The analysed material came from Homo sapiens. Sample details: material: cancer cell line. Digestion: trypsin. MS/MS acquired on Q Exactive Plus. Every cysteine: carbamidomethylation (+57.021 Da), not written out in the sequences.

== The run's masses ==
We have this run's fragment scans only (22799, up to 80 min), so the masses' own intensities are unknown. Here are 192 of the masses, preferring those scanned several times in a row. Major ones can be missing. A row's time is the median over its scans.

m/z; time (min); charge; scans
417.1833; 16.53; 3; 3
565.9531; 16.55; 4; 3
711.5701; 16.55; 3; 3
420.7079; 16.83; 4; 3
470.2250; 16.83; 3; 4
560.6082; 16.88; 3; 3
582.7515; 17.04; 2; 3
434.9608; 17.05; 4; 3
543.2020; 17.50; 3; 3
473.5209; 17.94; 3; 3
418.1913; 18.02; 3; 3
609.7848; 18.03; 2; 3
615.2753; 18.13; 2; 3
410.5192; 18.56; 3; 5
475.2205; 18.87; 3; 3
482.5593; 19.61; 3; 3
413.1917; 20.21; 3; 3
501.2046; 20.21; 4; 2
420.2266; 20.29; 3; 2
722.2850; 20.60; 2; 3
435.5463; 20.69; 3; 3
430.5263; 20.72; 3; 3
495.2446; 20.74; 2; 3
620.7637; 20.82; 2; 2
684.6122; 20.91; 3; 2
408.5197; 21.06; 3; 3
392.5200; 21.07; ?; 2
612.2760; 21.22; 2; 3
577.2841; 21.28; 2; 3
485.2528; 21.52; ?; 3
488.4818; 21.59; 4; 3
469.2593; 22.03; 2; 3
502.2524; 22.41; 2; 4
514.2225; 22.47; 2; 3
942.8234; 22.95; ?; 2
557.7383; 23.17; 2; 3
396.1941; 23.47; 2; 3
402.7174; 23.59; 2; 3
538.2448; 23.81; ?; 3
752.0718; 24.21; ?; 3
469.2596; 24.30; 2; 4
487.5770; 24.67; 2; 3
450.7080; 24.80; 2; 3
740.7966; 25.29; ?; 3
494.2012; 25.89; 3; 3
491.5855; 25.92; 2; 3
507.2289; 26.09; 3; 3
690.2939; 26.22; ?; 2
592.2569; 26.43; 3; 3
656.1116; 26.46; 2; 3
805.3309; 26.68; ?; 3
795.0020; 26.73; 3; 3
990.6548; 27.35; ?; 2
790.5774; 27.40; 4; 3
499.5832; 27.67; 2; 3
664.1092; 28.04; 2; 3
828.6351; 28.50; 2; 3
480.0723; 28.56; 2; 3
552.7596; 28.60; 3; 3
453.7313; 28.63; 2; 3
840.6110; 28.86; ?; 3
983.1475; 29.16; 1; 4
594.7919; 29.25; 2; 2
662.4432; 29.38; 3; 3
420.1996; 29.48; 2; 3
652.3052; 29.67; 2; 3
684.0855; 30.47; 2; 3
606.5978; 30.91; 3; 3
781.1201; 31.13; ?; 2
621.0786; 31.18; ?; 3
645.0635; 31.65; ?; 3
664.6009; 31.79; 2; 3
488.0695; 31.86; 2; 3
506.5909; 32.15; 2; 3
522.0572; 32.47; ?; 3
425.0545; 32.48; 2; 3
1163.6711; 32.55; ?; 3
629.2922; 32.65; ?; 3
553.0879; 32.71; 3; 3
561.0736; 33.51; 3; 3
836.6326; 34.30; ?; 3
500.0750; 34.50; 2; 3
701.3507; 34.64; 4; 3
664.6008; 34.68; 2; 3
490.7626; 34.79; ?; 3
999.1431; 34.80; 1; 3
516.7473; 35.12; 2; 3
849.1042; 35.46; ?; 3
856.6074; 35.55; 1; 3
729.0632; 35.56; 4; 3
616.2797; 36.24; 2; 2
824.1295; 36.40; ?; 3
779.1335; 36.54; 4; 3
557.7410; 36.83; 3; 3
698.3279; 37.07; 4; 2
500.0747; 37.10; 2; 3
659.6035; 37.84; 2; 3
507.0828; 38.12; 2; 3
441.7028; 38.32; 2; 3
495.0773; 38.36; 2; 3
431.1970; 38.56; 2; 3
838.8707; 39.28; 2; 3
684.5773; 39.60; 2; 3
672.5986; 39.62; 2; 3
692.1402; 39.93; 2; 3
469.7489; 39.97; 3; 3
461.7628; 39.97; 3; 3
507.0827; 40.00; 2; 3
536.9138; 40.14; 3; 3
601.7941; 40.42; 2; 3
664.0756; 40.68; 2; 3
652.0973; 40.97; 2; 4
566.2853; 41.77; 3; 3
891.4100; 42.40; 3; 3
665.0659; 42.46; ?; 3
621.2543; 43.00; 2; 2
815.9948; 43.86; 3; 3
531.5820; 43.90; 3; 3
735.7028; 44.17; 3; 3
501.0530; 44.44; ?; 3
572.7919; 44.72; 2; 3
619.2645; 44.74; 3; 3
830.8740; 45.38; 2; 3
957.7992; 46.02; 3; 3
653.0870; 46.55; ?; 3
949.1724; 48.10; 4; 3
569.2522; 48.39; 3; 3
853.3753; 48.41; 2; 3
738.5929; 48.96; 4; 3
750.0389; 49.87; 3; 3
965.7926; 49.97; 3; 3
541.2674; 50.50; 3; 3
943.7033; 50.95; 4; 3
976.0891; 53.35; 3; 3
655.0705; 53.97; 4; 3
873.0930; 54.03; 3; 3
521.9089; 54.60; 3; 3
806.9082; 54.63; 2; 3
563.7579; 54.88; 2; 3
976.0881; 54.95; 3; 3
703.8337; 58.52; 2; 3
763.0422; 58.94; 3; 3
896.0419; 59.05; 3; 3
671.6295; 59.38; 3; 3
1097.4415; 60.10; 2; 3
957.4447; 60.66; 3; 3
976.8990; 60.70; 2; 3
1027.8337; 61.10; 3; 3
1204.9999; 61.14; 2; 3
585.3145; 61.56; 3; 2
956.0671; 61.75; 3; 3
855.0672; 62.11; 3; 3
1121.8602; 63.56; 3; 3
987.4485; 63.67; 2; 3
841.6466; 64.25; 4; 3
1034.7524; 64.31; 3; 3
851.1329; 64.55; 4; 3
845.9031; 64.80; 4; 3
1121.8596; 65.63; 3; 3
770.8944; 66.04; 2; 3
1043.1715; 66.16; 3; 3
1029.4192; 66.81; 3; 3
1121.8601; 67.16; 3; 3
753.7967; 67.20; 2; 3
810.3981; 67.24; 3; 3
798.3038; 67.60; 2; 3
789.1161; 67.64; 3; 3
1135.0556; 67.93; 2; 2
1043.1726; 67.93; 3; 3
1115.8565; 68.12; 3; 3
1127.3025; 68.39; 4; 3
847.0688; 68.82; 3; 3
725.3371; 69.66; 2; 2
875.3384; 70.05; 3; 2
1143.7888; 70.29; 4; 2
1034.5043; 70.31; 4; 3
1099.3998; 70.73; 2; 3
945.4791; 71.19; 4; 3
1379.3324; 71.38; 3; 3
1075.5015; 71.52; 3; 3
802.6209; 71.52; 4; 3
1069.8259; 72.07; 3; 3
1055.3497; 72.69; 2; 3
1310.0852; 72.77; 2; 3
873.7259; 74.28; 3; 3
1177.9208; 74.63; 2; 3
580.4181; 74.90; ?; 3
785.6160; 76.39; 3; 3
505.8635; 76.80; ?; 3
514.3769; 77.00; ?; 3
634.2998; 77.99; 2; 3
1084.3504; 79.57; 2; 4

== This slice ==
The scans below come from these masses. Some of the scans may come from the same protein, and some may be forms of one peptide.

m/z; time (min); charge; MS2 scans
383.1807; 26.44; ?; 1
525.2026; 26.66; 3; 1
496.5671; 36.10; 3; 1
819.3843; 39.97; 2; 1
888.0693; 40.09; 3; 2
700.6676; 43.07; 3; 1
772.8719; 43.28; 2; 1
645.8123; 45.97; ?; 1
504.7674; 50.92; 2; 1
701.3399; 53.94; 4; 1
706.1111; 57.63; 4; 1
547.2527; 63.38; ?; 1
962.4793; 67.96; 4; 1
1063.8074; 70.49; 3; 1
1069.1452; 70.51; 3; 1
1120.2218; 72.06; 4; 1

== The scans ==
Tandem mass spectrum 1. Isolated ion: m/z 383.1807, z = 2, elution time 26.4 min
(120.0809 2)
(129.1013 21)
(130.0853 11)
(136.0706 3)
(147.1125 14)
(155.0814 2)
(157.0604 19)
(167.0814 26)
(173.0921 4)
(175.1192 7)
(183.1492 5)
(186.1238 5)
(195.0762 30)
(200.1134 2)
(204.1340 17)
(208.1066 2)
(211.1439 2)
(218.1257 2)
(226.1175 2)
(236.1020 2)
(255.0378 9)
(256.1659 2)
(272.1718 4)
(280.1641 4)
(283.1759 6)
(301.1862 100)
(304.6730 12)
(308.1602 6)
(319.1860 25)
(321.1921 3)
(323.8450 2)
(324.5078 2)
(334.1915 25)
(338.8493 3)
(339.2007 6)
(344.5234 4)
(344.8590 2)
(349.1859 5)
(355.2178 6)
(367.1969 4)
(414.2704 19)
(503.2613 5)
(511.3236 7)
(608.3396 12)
ID: SS[+79.9663]PLPGK
Confidence in the match: 0.85
Close rivals: S[+79.9663]SPLPGK (0.10)
These differ only in where the modification sits.
Source protein: Sister chromatid cohesion protein PDS5 homolog B (PDS5B, Q9NTI5) (or a close relative)
Labelled peaks (first sequence):
* 301.1862 = y3
* 334.1915 = precursor-H3PO4^2
* 129.1013 = y1-H2O
* 157.0604 = b2-H3PO4
* 414.2704 = y4
* 204.1340 = y2
* 147.1125 = y1
* 130.0853 = y1-NH3
* 255.0378 = b2
* 511.3236 = y5
* 283.1759 = y3-H2O
* 183.1492 = internal PL-CO
* 186.1238 = y2-H2O
* 367.1969 = b4-H3PO4
* 155.0814 = internal PG
* 211.1439 = internal PL
* 256.1659 = y5^2

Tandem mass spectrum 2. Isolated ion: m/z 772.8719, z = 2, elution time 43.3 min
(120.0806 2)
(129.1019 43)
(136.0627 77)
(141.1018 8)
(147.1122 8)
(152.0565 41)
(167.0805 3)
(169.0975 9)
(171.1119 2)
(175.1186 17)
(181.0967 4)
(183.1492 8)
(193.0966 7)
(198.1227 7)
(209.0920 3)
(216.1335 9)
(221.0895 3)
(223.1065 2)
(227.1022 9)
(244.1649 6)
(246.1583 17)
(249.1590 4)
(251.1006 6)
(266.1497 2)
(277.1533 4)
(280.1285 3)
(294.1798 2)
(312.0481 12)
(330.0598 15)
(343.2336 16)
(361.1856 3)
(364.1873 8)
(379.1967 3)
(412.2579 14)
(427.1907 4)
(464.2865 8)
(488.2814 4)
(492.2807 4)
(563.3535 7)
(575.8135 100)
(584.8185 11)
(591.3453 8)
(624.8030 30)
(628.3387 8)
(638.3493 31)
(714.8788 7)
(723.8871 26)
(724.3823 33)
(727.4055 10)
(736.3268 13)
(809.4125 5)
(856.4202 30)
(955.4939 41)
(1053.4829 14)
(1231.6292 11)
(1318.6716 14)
ID: KSYIVMSPES[+79.9663]PVK
Confidence in the match: 0.99
Source protein: Zinc finger and BTB domain-containing protein 44 (ZBTB44, Q8NCP5)
Labelled peaks:
* 129.1019 = y1-H2O
* 955.4939 = y9-H3PO4
* 724.3823 = precursor-H3PO4^2 isotope
* 638.3493 = y6-H3PO4
* 856.4202 = y8-H3PO4
* 723.8871 = precursor-H3PO4^2
* 343.2336 = y3
* 412.2579 = y4-H3PO4
* 1318.6716 = y12-H3PO4
* 736.3268 = y6
* 1231.6292 = y11-H3PO4
* 216.1335 = b2
* 464.2865 = a4
* 147.1122 = y1
* 364.1873 = internal SYI
* 591.3453 = b5
* 563.3535 = a5
* 198.1227 = b2-H2O
* 492.2807 = b4
* 379.1967 = b3
* 361.1856 = b3-H2O

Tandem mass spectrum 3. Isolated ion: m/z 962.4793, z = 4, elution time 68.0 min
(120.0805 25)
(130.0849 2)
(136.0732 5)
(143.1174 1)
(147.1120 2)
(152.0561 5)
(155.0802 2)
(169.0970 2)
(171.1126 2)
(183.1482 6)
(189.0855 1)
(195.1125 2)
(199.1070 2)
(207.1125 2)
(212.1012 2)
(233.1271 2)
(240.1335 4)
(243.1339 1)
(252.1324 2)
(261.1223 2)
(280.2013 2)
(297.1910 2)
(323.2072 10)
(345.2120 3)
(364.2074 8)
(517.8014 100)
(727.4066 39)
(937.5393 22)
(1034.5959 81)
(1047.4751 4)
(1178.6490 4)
ID: FTSSQTQS[+79.9663]PTPPKPPSPSFELGLSSFPPLPGAAGNLK
Confidence in the match: 0.15
Close rivals: FTSSQTQSPTPPKPPS[+79.9663]PSFELGLSSFPPLPGAAGNLK (0.15); FTSSQTQSPT[+79.9663]PPKPPSPSFELGLSSFPPLPGAAGNLK (0.05)
These differ only in where the modification sits.
Source protein: La-related protein 4B (LARP4B, Q92615), if the peptide is right
Labelled peaks (first sequence):
* 517.8014 = y11^2
* 1034.5959 = y11
* 727.4066 = y8
* 120.0805 = immonium F
* 937.5393 = y10
* 323.2072 = internal PPK
* 364.2074 = y8^2
* 1047.4751 = b10-H3PO4
* 147.1120 = y1
* 195.1125 = internal PP
* 155.0802 = internal PG
* 171.1126 = internal LG
* 199.1070 = internal PT
* 130.0849 = y1-NH3
* 243.1339 = internal EL
* 189.0855 = internal TS
* 143.1174 = internal LG-CO

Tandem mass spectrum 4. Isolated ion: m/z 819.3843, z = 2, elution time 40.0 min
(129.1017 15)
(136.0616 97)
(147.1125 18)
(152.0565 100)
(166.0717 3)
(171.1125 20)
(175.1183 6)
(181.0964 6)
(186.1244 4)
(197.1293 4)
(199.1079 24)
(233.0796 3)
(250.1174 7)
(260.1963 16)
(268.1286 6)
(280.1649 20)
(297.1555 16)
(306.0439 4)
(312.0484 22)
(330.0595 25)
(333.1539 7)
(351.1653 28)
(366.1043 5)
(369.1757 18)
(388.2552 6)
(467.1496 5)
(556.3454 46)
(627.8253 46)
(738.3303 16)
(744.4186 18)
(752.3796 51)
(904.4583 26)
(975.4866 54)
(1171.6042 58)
ID: TPS[+79.9663]TPVACSTPAQLK
Confidence in the match: 0.55
Close rivals: T[+79.9663]PSTPVACSTPAQLK (0.35); TPST[+79.9663]PVACSTPAQLK (0.05)
These differ only in where the modification sits.
Source protein: ATPase family AAA domain-containing protein 2 (ATAD2, Q6PL18)
Labelled peaks (first sequence):
* 1171.6042 = y11
* 975.4866 = y9
* 627.8253 = y12-H2O^2
* 556.3454 = y5
* 904.4583 = y8
* 199.1079 = b2
* 171.1125 = a2
* 147.1125 = y1
* 744.4186 = y7
* 369.1757 = b4-H3PO4
* 260.1963 = y2
* 297.1555 = internal PAQ
* 129.1017 = y1-H2O
* 388.2552 = y3
* 268.1286 = b3-H3PO4
* 181.0964 = b2-H2O
* 366.1043 = b3
* 467.1496 = b4
* 197.1293 = internal PV

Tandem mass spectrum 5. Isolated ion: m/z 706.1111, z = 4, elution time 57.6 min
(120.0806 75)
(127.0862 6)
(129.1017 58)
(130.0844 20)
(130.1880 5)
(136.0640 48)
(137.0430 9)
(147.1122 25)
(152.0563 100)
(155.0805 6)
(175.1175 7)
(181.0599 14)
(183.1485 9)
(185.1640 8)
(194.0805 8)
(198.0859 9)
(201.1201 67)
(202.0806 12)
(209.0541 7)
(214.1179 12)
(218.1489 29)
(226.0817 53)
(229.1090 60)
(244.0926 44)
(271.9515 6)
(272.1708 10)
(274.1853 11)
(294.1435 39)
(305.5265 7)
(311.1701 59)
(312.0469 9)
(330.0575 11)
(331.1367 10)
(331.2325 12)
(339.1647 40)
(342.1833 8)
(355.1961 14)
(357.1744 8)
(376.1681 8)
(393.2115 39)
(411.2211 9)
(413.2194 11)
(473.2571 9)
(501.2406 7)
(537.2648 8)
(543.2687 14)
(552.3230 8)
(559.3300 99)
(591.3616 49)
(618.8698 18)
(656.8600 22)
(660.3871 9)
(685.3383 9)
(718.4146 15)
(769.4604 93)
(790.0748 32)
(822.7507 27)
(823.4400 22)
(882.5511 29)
ID: ENIVNSFTDKQQT[+79.9663]PEKLPIPMIAK
Confidence in the match: 0.65
Close rivals: ENIVNS[+79.9663]FTDKQQTPEKLPIPMIAK (0.15); ENIVNSFT[+79.9663]DKQQTPEKLPIPMIAK (0.05)
These differ only in where the modification sits.
Source protein: Serine/threonine-protein kinase greatwall (MASTL, Q96GX5)
Labelled peaks (first sequence):
* 559.3300 = y5
* 769.4604 = y7
* 120.0806 = immonium F
* 201.1201 = y2-NH3
* 129.1017 = y1-H2O
* 226.0817 = b2-H2O
* 244.0926 = b2
* 339.1647 = b3-H2O
* 882.5511 = y8
* 218.1489 = y2
* 147.1122 = y1
* 130.0844 = y1-NH3
* 618.8698 = y11^2
* 355.1961 = internal PEK
* 214.1179 = internal VN
* 331.2325 = y3
* 202.0806 = internal NS
* 413.2194 = internal PMIA
* 660.3871 = y12-H3PO4^2
* 473.2571 = y12^3
* 357.1744 = b3
* 552.3230 = internal PIPMI
* 342.1833 = internal IPM

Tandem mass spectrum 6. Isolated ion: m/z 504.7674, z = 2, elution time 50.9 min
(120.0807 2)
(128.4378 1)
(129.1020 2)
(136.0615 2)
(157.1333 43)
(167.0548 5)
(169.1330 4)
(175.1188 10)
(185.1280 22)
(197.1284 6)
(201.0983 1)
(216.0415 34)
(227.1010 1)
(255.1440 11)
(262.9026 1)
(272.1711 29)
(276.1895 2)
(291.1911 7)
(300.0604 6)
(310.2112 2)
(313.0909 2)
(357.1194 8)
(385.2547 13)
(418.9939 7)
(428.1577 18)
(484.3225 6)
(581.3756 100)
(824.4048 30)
ID: ALY[+79.9663]PVIPR
Confidence in the match: 0.99
Source protein: Polyribonucleotide nucleotidyltransferase 1, mitochondrial (PNPT1, Q8TCS8)
Labelled peaks:
* 581.3756 = y5
* 157.1333 = a2
* 216.0415 = immonium Y(ph)
* 824.4048 = y6
* 272.1711 = y2
* 185.1280 = b2
* 428.1577 = b3
* 385.2547 = y3
* 255.1440 = y2-NH3
* 175.1188 = y1
* 357.1194 = internal LY[+79.9663]
* 291.1911 = y5^2
* 484.3225 = y4
* 197.1284 = internal PV
* 169.1330 = internal PV-CO
* 310.2112 = internal PVI

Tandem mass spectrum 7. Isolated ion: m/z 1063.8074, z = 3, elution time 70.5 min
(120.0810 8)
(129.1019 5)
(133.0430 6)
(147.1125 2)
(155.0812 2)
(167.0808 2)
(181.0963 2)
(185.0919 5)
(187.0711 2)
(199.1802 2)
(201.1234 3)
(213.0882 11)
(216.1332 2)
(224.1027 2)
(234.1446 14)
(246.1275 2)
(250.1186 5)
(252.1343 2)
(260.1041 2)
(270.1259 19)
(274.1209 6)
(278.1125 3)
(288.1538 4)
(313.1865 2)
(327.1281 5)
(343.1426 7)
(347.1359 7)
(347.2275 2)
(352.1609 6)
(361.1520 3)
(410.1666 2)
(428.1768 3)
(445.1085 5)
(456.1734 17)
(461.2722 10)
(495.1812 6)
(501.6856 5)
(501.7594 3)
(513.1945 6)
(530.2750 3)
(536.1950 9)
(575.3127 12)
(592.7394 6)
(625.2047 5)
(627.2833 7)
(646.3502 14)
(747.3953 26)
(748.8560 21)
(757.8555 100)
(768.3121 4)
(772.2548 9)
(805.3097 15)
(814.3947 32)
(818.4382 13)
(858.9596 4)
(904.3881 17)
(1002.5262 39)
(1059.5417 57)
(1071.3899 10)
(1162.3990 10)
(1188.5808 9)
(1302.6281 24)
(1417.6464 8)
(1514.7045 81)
ID: NYS[+79.9663]PTEMVCISSLLPDGGEGPSATANGGLSK
Confidence in the match: 0.99
Source protein: P-selectin glycoprotein ligand 1 (SELPLG, Q14242)
Labelled peaks:
* 757.8555 = y17^2
* 1514.7045 = y17
* 1059.5417 = y12
* 1002.5262 = y11
* 814.3947 = y18^2
* 747.3953 = y8
* 1302.6281 = y15
* 748.8560 = y17-H2O^2
* 904.3881 = b8-H3PO4
* 456.1734 = internal PDGGE
* 805.3097 = b7-H3PO4
* 646.3502 = y7
* 234.1446 = y2
* 818.4382 = y9
* 575.3127 = y6
* 213.0882 = internal PD
* 1162.3990 = b9
* 461.2722 = y5
* 1188.5808 = y13
* 772.2548 = b6
* 1417.6464 = y16
* 343.1426 = internal CIS-H2O
* 347.1359 = b3-H3PO4
* 513.1945 = internal PDGGEG
* 274.1209 = internal CI
* 133.0430 = immonium C(cam)
* 327.1281 = internal PDGG
* 185.0919 = internal PS
* 625.2047 = b5-H2O
* 445.1085 = b3
* 250.1186 = a2
* 129.1019 = y1-H2O
* 288.1538 = internal ISS
* 530.2750 = y12^2
* 278.1125 = b2
* 501.7594 = y11^2
* 201.1234 = internal IS
* 361.1520 = internal CIS
* 147.1125 = y1
* 246.1275 = internal CI-CO
* 155.0812 = internal GP
* 187.0711 = internal GE
* 216.1332 = y2-H2O
* 167.0808 = internal PS-H2O
* 347.2275 = y3
* 260.1041 = b2-H2O

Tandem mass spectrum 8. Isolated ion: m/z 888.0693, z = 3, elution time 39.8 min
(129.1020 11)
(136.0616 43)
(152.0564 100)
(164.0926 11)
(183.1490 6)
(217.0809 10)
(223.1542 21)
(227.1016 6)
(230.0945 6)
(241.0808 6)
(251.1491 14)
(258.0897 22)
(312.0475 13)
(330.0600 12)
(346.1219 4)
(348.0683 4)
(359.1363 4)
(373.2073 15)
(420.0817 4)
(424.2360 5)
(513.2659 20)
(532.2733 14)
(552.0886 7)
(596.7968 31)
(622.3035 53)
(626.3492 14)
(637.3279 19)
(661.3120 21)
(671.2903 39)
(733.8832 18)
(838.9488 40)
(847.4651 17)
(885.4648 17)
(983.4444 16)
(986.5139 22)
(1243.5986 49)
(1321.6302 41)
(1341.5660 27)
ID: HIKEEPLSEEEPCTSTAIAS[+79.9663]PEK
Confidence in the match: 0.99
Source protein: Nucleolar protein 58 (NOP58, Q9Y2X3)
Labelled peaks:
* 622.3035 = y12-H3PO4^2
* 1243.5986 = y12-H3PO4
* 1321.6302 = b11
* 671.2903 = y12^2
* 596.7968 = b10^2
* 1341.5660 = y12
* 986.5139 = y10-H3PO4
* 258.0897 = internal PC
* 223.1542 = a2
* 661.3120 = b11^2
* 513.2659 = y5-H3PO4
* 637.3279 = b5
* 885.4648 = y9-H3PO4
* 847.4651 = b7
* 983.4444 = y9
* 373.2073 = y3
* 626.3492 = y6-H3PO4
* 251.1491 = b2
* 532.2733 = b9^2
* 129.1020 = y1-H2O
* 217.0809 = internal SE
* 230.0945 = internal PC-CO
* 227.1016 = internal EP
* 424.2360 = b7^2
* 346.1219 = internal SEE
* 359.1363 = internal PCT

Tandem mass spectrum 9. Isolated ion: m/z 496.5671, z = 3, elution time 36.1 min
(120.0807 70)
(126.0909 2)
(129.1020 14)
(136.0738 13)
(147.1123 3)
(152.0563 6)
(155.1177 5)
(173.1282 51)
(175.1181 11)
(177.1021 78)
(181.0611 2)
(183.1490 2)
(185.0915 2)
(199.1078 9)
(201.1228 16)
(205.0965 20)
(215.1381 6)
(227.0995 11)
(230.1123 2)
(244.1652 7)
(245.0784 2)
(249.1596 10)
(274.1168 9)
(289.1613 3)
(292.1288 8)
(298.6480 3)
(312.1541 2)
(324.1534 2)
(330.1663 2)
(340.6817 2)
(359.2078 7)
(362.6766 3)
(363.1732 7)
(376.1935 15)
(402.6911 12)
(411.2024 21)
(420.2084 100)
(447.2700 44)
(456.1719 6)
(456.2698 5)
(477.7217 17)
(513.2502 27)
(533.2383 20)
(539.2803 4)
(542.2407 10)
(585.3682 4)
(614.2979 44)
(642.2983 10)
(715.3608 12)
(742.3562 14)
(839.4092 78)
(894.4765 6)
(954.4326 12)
ID: GFSLEDPQTHSNR
Confidence in the match: 0.99
Source protein: Heat shock protein HSP 90-beta (HSP90AB1, P08238)
Labelled peaks:
* 420.2084 = y7^2
* 839.4092 = y7
* 177.1021 = a2
* 120.0807 = immonium F
* 173.1282 = internal SL-CO
* 614.2979 = y5
* 513.2502 = y4
* 411.2024 = y7-H2O^2
* 205.0965 = b2
* 533.2383 = y9-H2O^2
* 477.7217 = y8^2
* 201.1228 = internal SL
* 376.1935 = y3
* 742.3562 = y6
* 954.4326 = y8
* 175.1181 = y1
* 542.2407 = y9^2
* 642.2983 = y11^2
* 274.1168 = b3-H2O
* 292.1288 = b3
* 289.1613 = y2
* 362.6766 = y6-H2O^2
* 298.6480 = y5-H2O^2
* 230.1123 = internal QT
* 245.0784 = internal ED
* 312.1541 = internal SLE-H2O
* 330.1663 = internal SLE

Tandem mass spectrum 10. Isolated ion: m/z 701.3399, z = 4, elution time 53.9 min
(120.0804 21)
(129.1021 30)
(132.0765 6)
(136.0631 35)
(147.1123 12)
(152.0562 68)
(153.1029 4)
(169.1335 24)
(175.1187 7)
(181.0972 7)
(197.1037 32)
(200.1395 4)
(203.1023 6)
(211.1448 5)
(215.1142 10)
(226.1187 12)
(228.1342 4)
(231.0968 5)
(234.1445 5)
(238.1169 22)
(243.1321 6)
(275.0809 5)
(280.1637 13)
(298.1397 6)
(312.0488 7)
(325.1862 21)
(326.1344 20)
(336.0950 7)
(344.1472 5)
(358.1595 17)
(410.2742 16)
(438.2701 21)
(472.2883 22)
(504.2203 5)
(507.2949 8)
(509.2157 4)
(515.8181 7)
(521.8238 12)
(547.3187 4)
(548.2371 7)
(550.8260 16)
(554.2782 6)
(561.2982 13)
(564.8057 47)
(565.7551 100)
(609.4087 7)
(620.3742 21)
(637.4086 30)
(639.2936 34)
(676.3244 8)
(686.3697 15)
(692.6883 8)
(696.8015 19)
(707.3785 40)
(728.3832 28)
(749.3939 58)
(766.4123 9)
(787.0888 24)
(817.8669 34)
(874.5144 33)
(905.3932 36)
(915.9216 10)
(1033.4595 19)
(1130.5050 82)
ID: KAPLNIPGT[+79.9663]PVLEDFPQNDDEKER
Confidence in the match: 0.99
Source protein: Condensin complex subunit 2 (NCAPH, Q15003)
Labelled peaks:
* 565.7551 = y9^2
* 1130.5050 = y9
* 905.3932 = y7
* 639.2936 = y10^2
* 817.8669 = y13^2
* 874.5144 = b9-H3PO4
* 637.4086 = b6
* 620.3742 = b6-NH3
* 120.0804 = immonium F
* 325.1862 = internal PLN
* 438.2701 = internal PLNI
* 696.8015 = y11^2
* 1033.4595 = y8
* 358.1595 = internal LED
* 410.2742 = b4
* 561.2982 = y4
* 280.1637 = b3-NH3
* 226.1187 = internal PQ
* 915.9216 = y15^2
* 507.2949 = b5-NH3
* 676.3244 = y5
* 175.1187 = y1
* 336.0950 = internal PGT[+79.9663]
* 609.4087 = a6
* 554.2782 = internal PVLED
* 243.1321 = internal LE
* 211.1448 = internal PL
* 200.1395 = b2
* 228.1342 = internal LN

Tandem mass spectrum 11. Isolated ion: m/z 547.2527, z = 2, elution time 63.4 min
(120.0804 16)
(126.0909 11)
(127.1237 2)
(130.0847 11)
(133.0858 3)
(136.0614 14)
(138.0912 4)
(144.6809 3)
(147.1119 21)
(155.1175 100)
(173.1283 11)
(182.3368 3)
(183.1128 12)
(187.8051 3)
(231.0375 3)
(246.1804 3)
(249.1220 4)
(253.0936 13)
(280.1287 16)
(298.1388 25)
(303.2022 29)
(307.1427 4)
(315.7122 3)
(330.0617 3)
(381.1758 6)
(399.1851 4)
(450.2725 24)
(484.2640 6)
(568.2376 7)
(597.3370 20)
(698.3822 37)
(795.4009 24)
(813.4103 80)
ID: S[+79.9663]IDTFFGVK
Confidence in the match: 0.99
Source protein: Ribonuclease H2 subunit B (RNASEH2B, Q5TBB1)
Labelled peaks:
* 813.4103 = y7
* 698.3822 = y6
* 303.2022 = y3
* 298.1388 = b3-H3PO4
* 450.2725 = y4
* 795.4009 = y7-H2O
* 147.1119 = y1
* 597.3370 = y5
* 120.0804 = immonium F
* 253.0936 = a2
* 183.1128 = b2-H3PO4
* 130.0847 = y1-NH3
* 399.1851 = b4-H3PO4
* 249.1220 = internal TF
* 246.1804 = y2

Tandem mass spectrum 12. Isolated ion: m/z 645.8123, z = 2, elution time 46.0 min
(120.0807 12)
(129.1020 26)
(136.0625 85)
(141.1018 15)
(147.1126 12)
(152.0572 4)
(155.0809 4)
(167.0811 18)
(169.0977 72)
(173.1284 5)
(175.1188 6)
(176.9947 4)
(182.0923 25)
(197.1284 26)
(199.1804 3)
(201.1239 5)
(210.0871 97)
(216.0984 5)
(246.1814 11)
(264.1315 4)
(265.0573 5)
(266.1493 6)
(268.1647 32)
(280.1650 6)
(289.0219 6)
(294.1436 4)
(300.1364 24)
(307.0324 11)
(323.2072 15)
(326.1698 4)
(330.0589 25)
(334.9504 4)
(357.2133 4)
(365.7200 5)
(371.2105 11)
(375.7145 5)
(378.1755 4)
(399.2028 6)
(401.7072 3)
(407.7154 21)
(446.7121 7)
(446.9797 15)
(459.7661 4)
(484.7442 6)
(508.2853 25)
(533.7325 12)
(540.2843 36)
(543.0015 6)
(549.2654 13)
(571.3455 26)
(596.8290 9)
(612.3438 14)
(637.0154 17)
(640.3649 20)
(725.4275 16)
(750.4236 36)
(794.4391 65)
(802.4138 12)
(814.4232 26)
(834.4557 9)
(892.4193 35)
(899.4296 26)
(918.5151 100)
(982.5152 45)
ID: VPAMPGS[+79.9663]PVEVK
Confidence in the match: 0.99
Source protein: Protein CBFA2T2 (CBFA2T2, O43439)
Labelled peaks:
* 794.4391 = y8-H3PO4
* 892.4193 = y8
* 268.1647 = b3
* 571.3455 = y5
* 197.1284 = b2
* 129.1020 = y1-H2O
* 300.1364 = internal PAM
* 640.3649 = y6-H3PO4
* 147.1126 = y1
* 371.2105 = a4
* 246.1814 = y2
* 596.8290 = precursor-H3PO4^2
* 446.7121 = y8^2
* 399.2028 = b4
* 326.1698 = internal PVE
* 357.2133 = y3-H2O

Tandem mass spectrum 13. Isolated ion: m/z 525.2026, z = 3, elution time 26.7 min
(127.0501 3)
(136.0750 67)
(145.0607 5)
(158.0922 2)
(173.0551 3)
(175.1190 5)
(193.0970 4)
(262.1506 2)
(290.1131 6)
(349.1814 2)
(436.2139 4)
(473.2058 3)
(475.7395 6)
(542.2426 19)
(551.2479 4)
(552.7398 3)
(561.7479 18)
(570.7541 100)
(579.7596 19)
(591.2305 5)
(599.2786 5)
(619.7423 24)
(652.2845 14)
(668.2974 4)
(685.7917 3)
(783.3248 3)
ID: DGYGGSRDS[+79.9663]YSSSR
Confidence in the match: 0.90
Close rivals: DGYGGS[+79.9663]RDSYSSSR (0.10)
These differ only in where the modification sits.
Source protein: RNA-binding motif protein, X chromosome (RBMX, P38159) (or a close relative)
Labelled peaks (first sequence):
* 570.7541 = y11-H3PO4^2
* 136.0750 = immonium Y
* 619.7423 = y11^2
* 542.2426 = y10-H3PO4^2
* 652.2845 = y12-H3PO4^2
* 591.2305 = y10^2
* 599.2786 = y5
* 175.1190 = y1
* 145.0607 = a2
* 436.2139 = y4
* 668.2974 = y6-H3PO4
* 783.3248 = y7-H3PO4
* 173.0551 = b2
* 158.0922 = y1-NH3
* 349.1814 = y3
* 262.1506 = y2

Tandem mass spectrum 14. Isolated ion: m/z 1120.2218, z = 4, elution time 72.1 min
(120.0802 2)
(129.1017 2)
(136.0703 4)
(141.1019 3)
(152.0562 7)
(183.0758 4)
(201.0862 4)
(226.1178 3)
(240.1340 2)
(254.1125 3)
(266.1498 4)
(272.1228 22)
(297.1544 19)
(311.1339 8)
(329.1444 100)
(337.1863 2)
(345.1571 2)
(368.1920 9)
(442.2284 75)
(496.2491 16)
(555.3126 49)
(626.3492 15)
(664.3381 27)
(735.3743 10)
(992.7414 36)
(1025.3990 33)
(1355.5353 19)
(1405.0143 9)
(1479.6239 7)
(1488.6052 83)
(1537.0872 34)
ID: unassigned

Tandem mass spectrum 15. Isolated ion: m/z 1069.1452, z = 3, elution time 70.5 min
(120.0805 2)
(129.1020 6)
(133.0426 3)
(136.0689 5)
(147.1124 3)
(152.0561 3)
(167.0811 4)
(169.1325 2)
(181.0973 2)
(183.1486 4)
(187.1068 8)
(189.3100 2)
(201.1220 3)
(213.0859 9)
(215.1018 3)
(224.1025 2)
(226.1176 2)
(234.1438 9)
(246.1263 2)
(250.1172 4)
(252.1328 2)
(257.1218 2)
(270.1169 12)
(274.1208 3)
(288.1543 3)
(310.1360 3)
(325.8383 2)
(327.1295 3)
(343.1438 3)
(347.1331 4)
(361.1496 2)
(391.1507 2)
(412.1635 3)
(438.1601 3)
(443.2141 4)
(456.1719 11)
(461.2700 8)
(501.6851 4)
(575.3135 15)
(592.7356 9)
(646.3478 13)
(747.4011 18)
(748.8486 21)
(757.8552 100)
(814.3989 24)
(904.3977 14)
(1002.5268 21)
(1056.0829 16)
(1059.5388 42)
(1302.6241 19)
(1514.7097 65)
Relative to scan 7, this peptide measures about 16.01 Da heavier. The peaks in common include that scan's y7, y8, y11, y12, y15, y17, y17^2 and y18^2.
ID: NYS[+79.9663]PTEM[+15.9949]VCISSLLPDGGEGPSATANGGLSK
Confidence in the match: 0.65
Close rivals: NYSPTEM[+15.9949]VCIS[+79.9663]SLLPDGGEGPSATANGGLSK (0.10); NYSPT[+79.9663]EM[+15.9949]VCISSLLPDGGEGPSATANGGLSK (0.05); NYSPTEM[+15.9949]VCISS[+79.9663]LLPDGGEGPSATANGGLSK (0.05)
These differ only in where the modification sits.
Source protein: P-selectin glycoprotein ligand 1 (SELPLG, Q14242)
Labelled peaks (first sequence):
* 757.8552 = y17^2
* 1514.7097 = y17
* 1059.5388 = y12
* 814.3989 = y18^2
* 748.8486 = y17-H2O^2
* 1002.5268 = y11
* 1302.6241 = y15
* 747.4011 = y8
* 575.3135 = y6
* 646.3478 = y7
* 456.1719 = internal PDGGE
* 213.0859 = internal PD
* 234.1438 = y2
* 461.2700 = y5
* 129.1020 = y1-H2O
* 347.1331 = b3-H3PO4
* 250.1172 = a2
* 201.1220 = internal IS
* 327.1295 = internal PDGG
* 274.1208 = internal CI
* 288.1543 = internal ISS
* 133.0426 = immonium C(cam)
* 147.1124 = y1
* 246.1263 = internal CI-CO

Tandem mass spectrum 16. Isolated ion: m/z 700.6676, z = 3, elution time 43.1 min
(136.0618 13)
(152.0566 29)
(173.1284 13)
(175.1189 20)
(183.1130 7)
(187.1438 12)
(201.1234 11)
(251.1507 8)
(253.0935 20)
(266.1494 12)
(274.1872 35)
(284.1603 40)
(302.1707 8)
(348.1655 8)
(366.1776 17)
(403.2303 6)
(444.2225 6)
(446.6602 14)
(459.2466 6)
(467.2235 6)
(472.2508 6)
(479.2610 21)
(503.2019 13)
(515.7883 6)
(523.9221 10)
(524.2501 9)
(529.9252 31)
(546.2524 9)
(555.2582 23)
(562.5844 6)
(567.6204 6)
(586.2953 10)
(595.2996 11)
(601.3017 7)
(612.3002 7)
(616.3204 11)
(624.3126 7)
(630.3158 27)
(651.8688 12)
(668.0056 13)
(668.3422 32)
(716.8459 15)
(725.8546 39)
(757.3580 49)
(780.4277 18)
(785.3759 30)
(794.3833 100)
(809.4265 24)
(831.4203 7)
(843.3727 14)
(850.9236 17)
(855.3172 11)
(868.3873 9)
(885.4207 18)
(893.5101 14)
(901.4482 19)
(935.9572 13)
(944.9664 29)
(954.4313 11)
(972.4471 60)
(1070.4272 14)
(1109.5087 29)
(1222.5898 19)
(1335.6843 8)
ID: ISTIHDILHSQGNNS[+79.9663]EVR
Confidence in the match: 0.99
Source protein: Centrosomal protein POC5 (POC5, Q8NA72)
Labelled peaks:
* 794.3833 = y14-H3PO4^2
* 972.4471 = y9-H3PO4
* 757.3580 = y7-H3PO4
* 284.1603 = b3-H2O
* 725.8546 = y13-H3PO4^2
* 274.1872 = y2
* 668.3422 = y12-H3PO4^2
* 1109.5087 = y10-H3PO4
* 944.9664 = y17-H3PO4^2
* 555.2582 = y10-H3PO4^2
* 479.2610 = internal IHDI
* 175.1189 = y1
* 253.0935 = internal HD
* 901.4482 = y16-H3PO4^2
* 1222.5898 = y11-H3PO4
* 885.4207 = y8-H3PO4
* 780.4277 = b7
* 366.1776 = internal IHD
* 850.9236 = y15-H3PO4^2
* 893.5101 = b8
* 1070.4272 = y9
* 843.3727 = y14^2
* 668.0056 = precursor-H3PO4^3
* 173.1284 = a2
* 201.1234 = b2
* 954.4313 = b17-H2O^2
* 586.2953 = y5-H3PO4
* 251.1507 = internal IH
* 302.1707 = b3
* 1335.6843 = y12-H3PO4
* 183.1130 = b2-H2O
* 467.2235 = internal TIHD
* 472.2508 = y4-H3PO4
* 403.2303 = y3
* 515.7883 = b9^2

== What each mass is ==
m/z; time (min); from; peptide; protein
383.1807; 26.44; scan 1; SS[+79.9663]PLPGK (site uncertain); PDS5B (or a close relative)
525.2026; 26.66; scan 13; DGYGGSRDS[+79.9663]YSSSR (site uncertain); RBMX (or a close relative)
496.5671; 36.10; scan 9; GFSLEDPQTHSNR; HSP90AB1
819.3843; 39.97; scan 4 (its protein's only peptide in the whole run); TPS[+79.9663]TPVACSTPAQLK (site uncertain); ATAD2 (rests on one peptide)
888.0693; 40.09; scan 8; HIKEEPLSEEEPCTSTAIAS[+79.9663]PEK; NOP58
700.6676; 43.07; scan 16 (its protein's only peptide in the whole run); ISTIHDILHSQGNNS[+79.9663]EVR; POC5 (rests on one peptide)
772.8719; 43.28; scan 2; KSYIVMSPES[+79.9663]PVK; ZBTB44
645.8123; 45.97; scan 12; VPAMPGS[+79.9663]PVEVK; CBFA2T2
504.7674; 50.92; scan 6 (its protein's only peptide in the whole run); ALY[+79.9663]PVIPR; PNPT1 (rests on one peptide)
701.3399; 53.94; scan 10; KAPLNIPGT[+79.9663]PVLEDFPQNDDEKER; NCAPH
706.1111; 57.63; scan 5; ENIVNSFTDKQQT[+79.9663]PEKLPIPMIAK (site uncertain); MASTL
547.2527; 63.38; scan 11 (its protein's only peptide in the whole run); S[+79.9663]IDTFFGVK; RNASEH2B (rests on one peptide)
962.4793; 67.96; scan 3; FTSSQTQS[+79.9663]PTPPKPPSPSFELGLSSFPPLPGAAGNLK (only a guess); LARP4B, if the peptide is right
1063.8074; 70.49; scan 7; NYS[+79.9663]PTEMVCISSLLPDGGEGPSATANGGLSK; SELPLG
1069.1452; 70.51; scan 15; NYS[+79.9663]PTEM[+15.9949]VCISSLLPDGGEGPSATANGGLSK (site uncertain); SELPLG
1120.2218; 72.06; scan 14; no label; -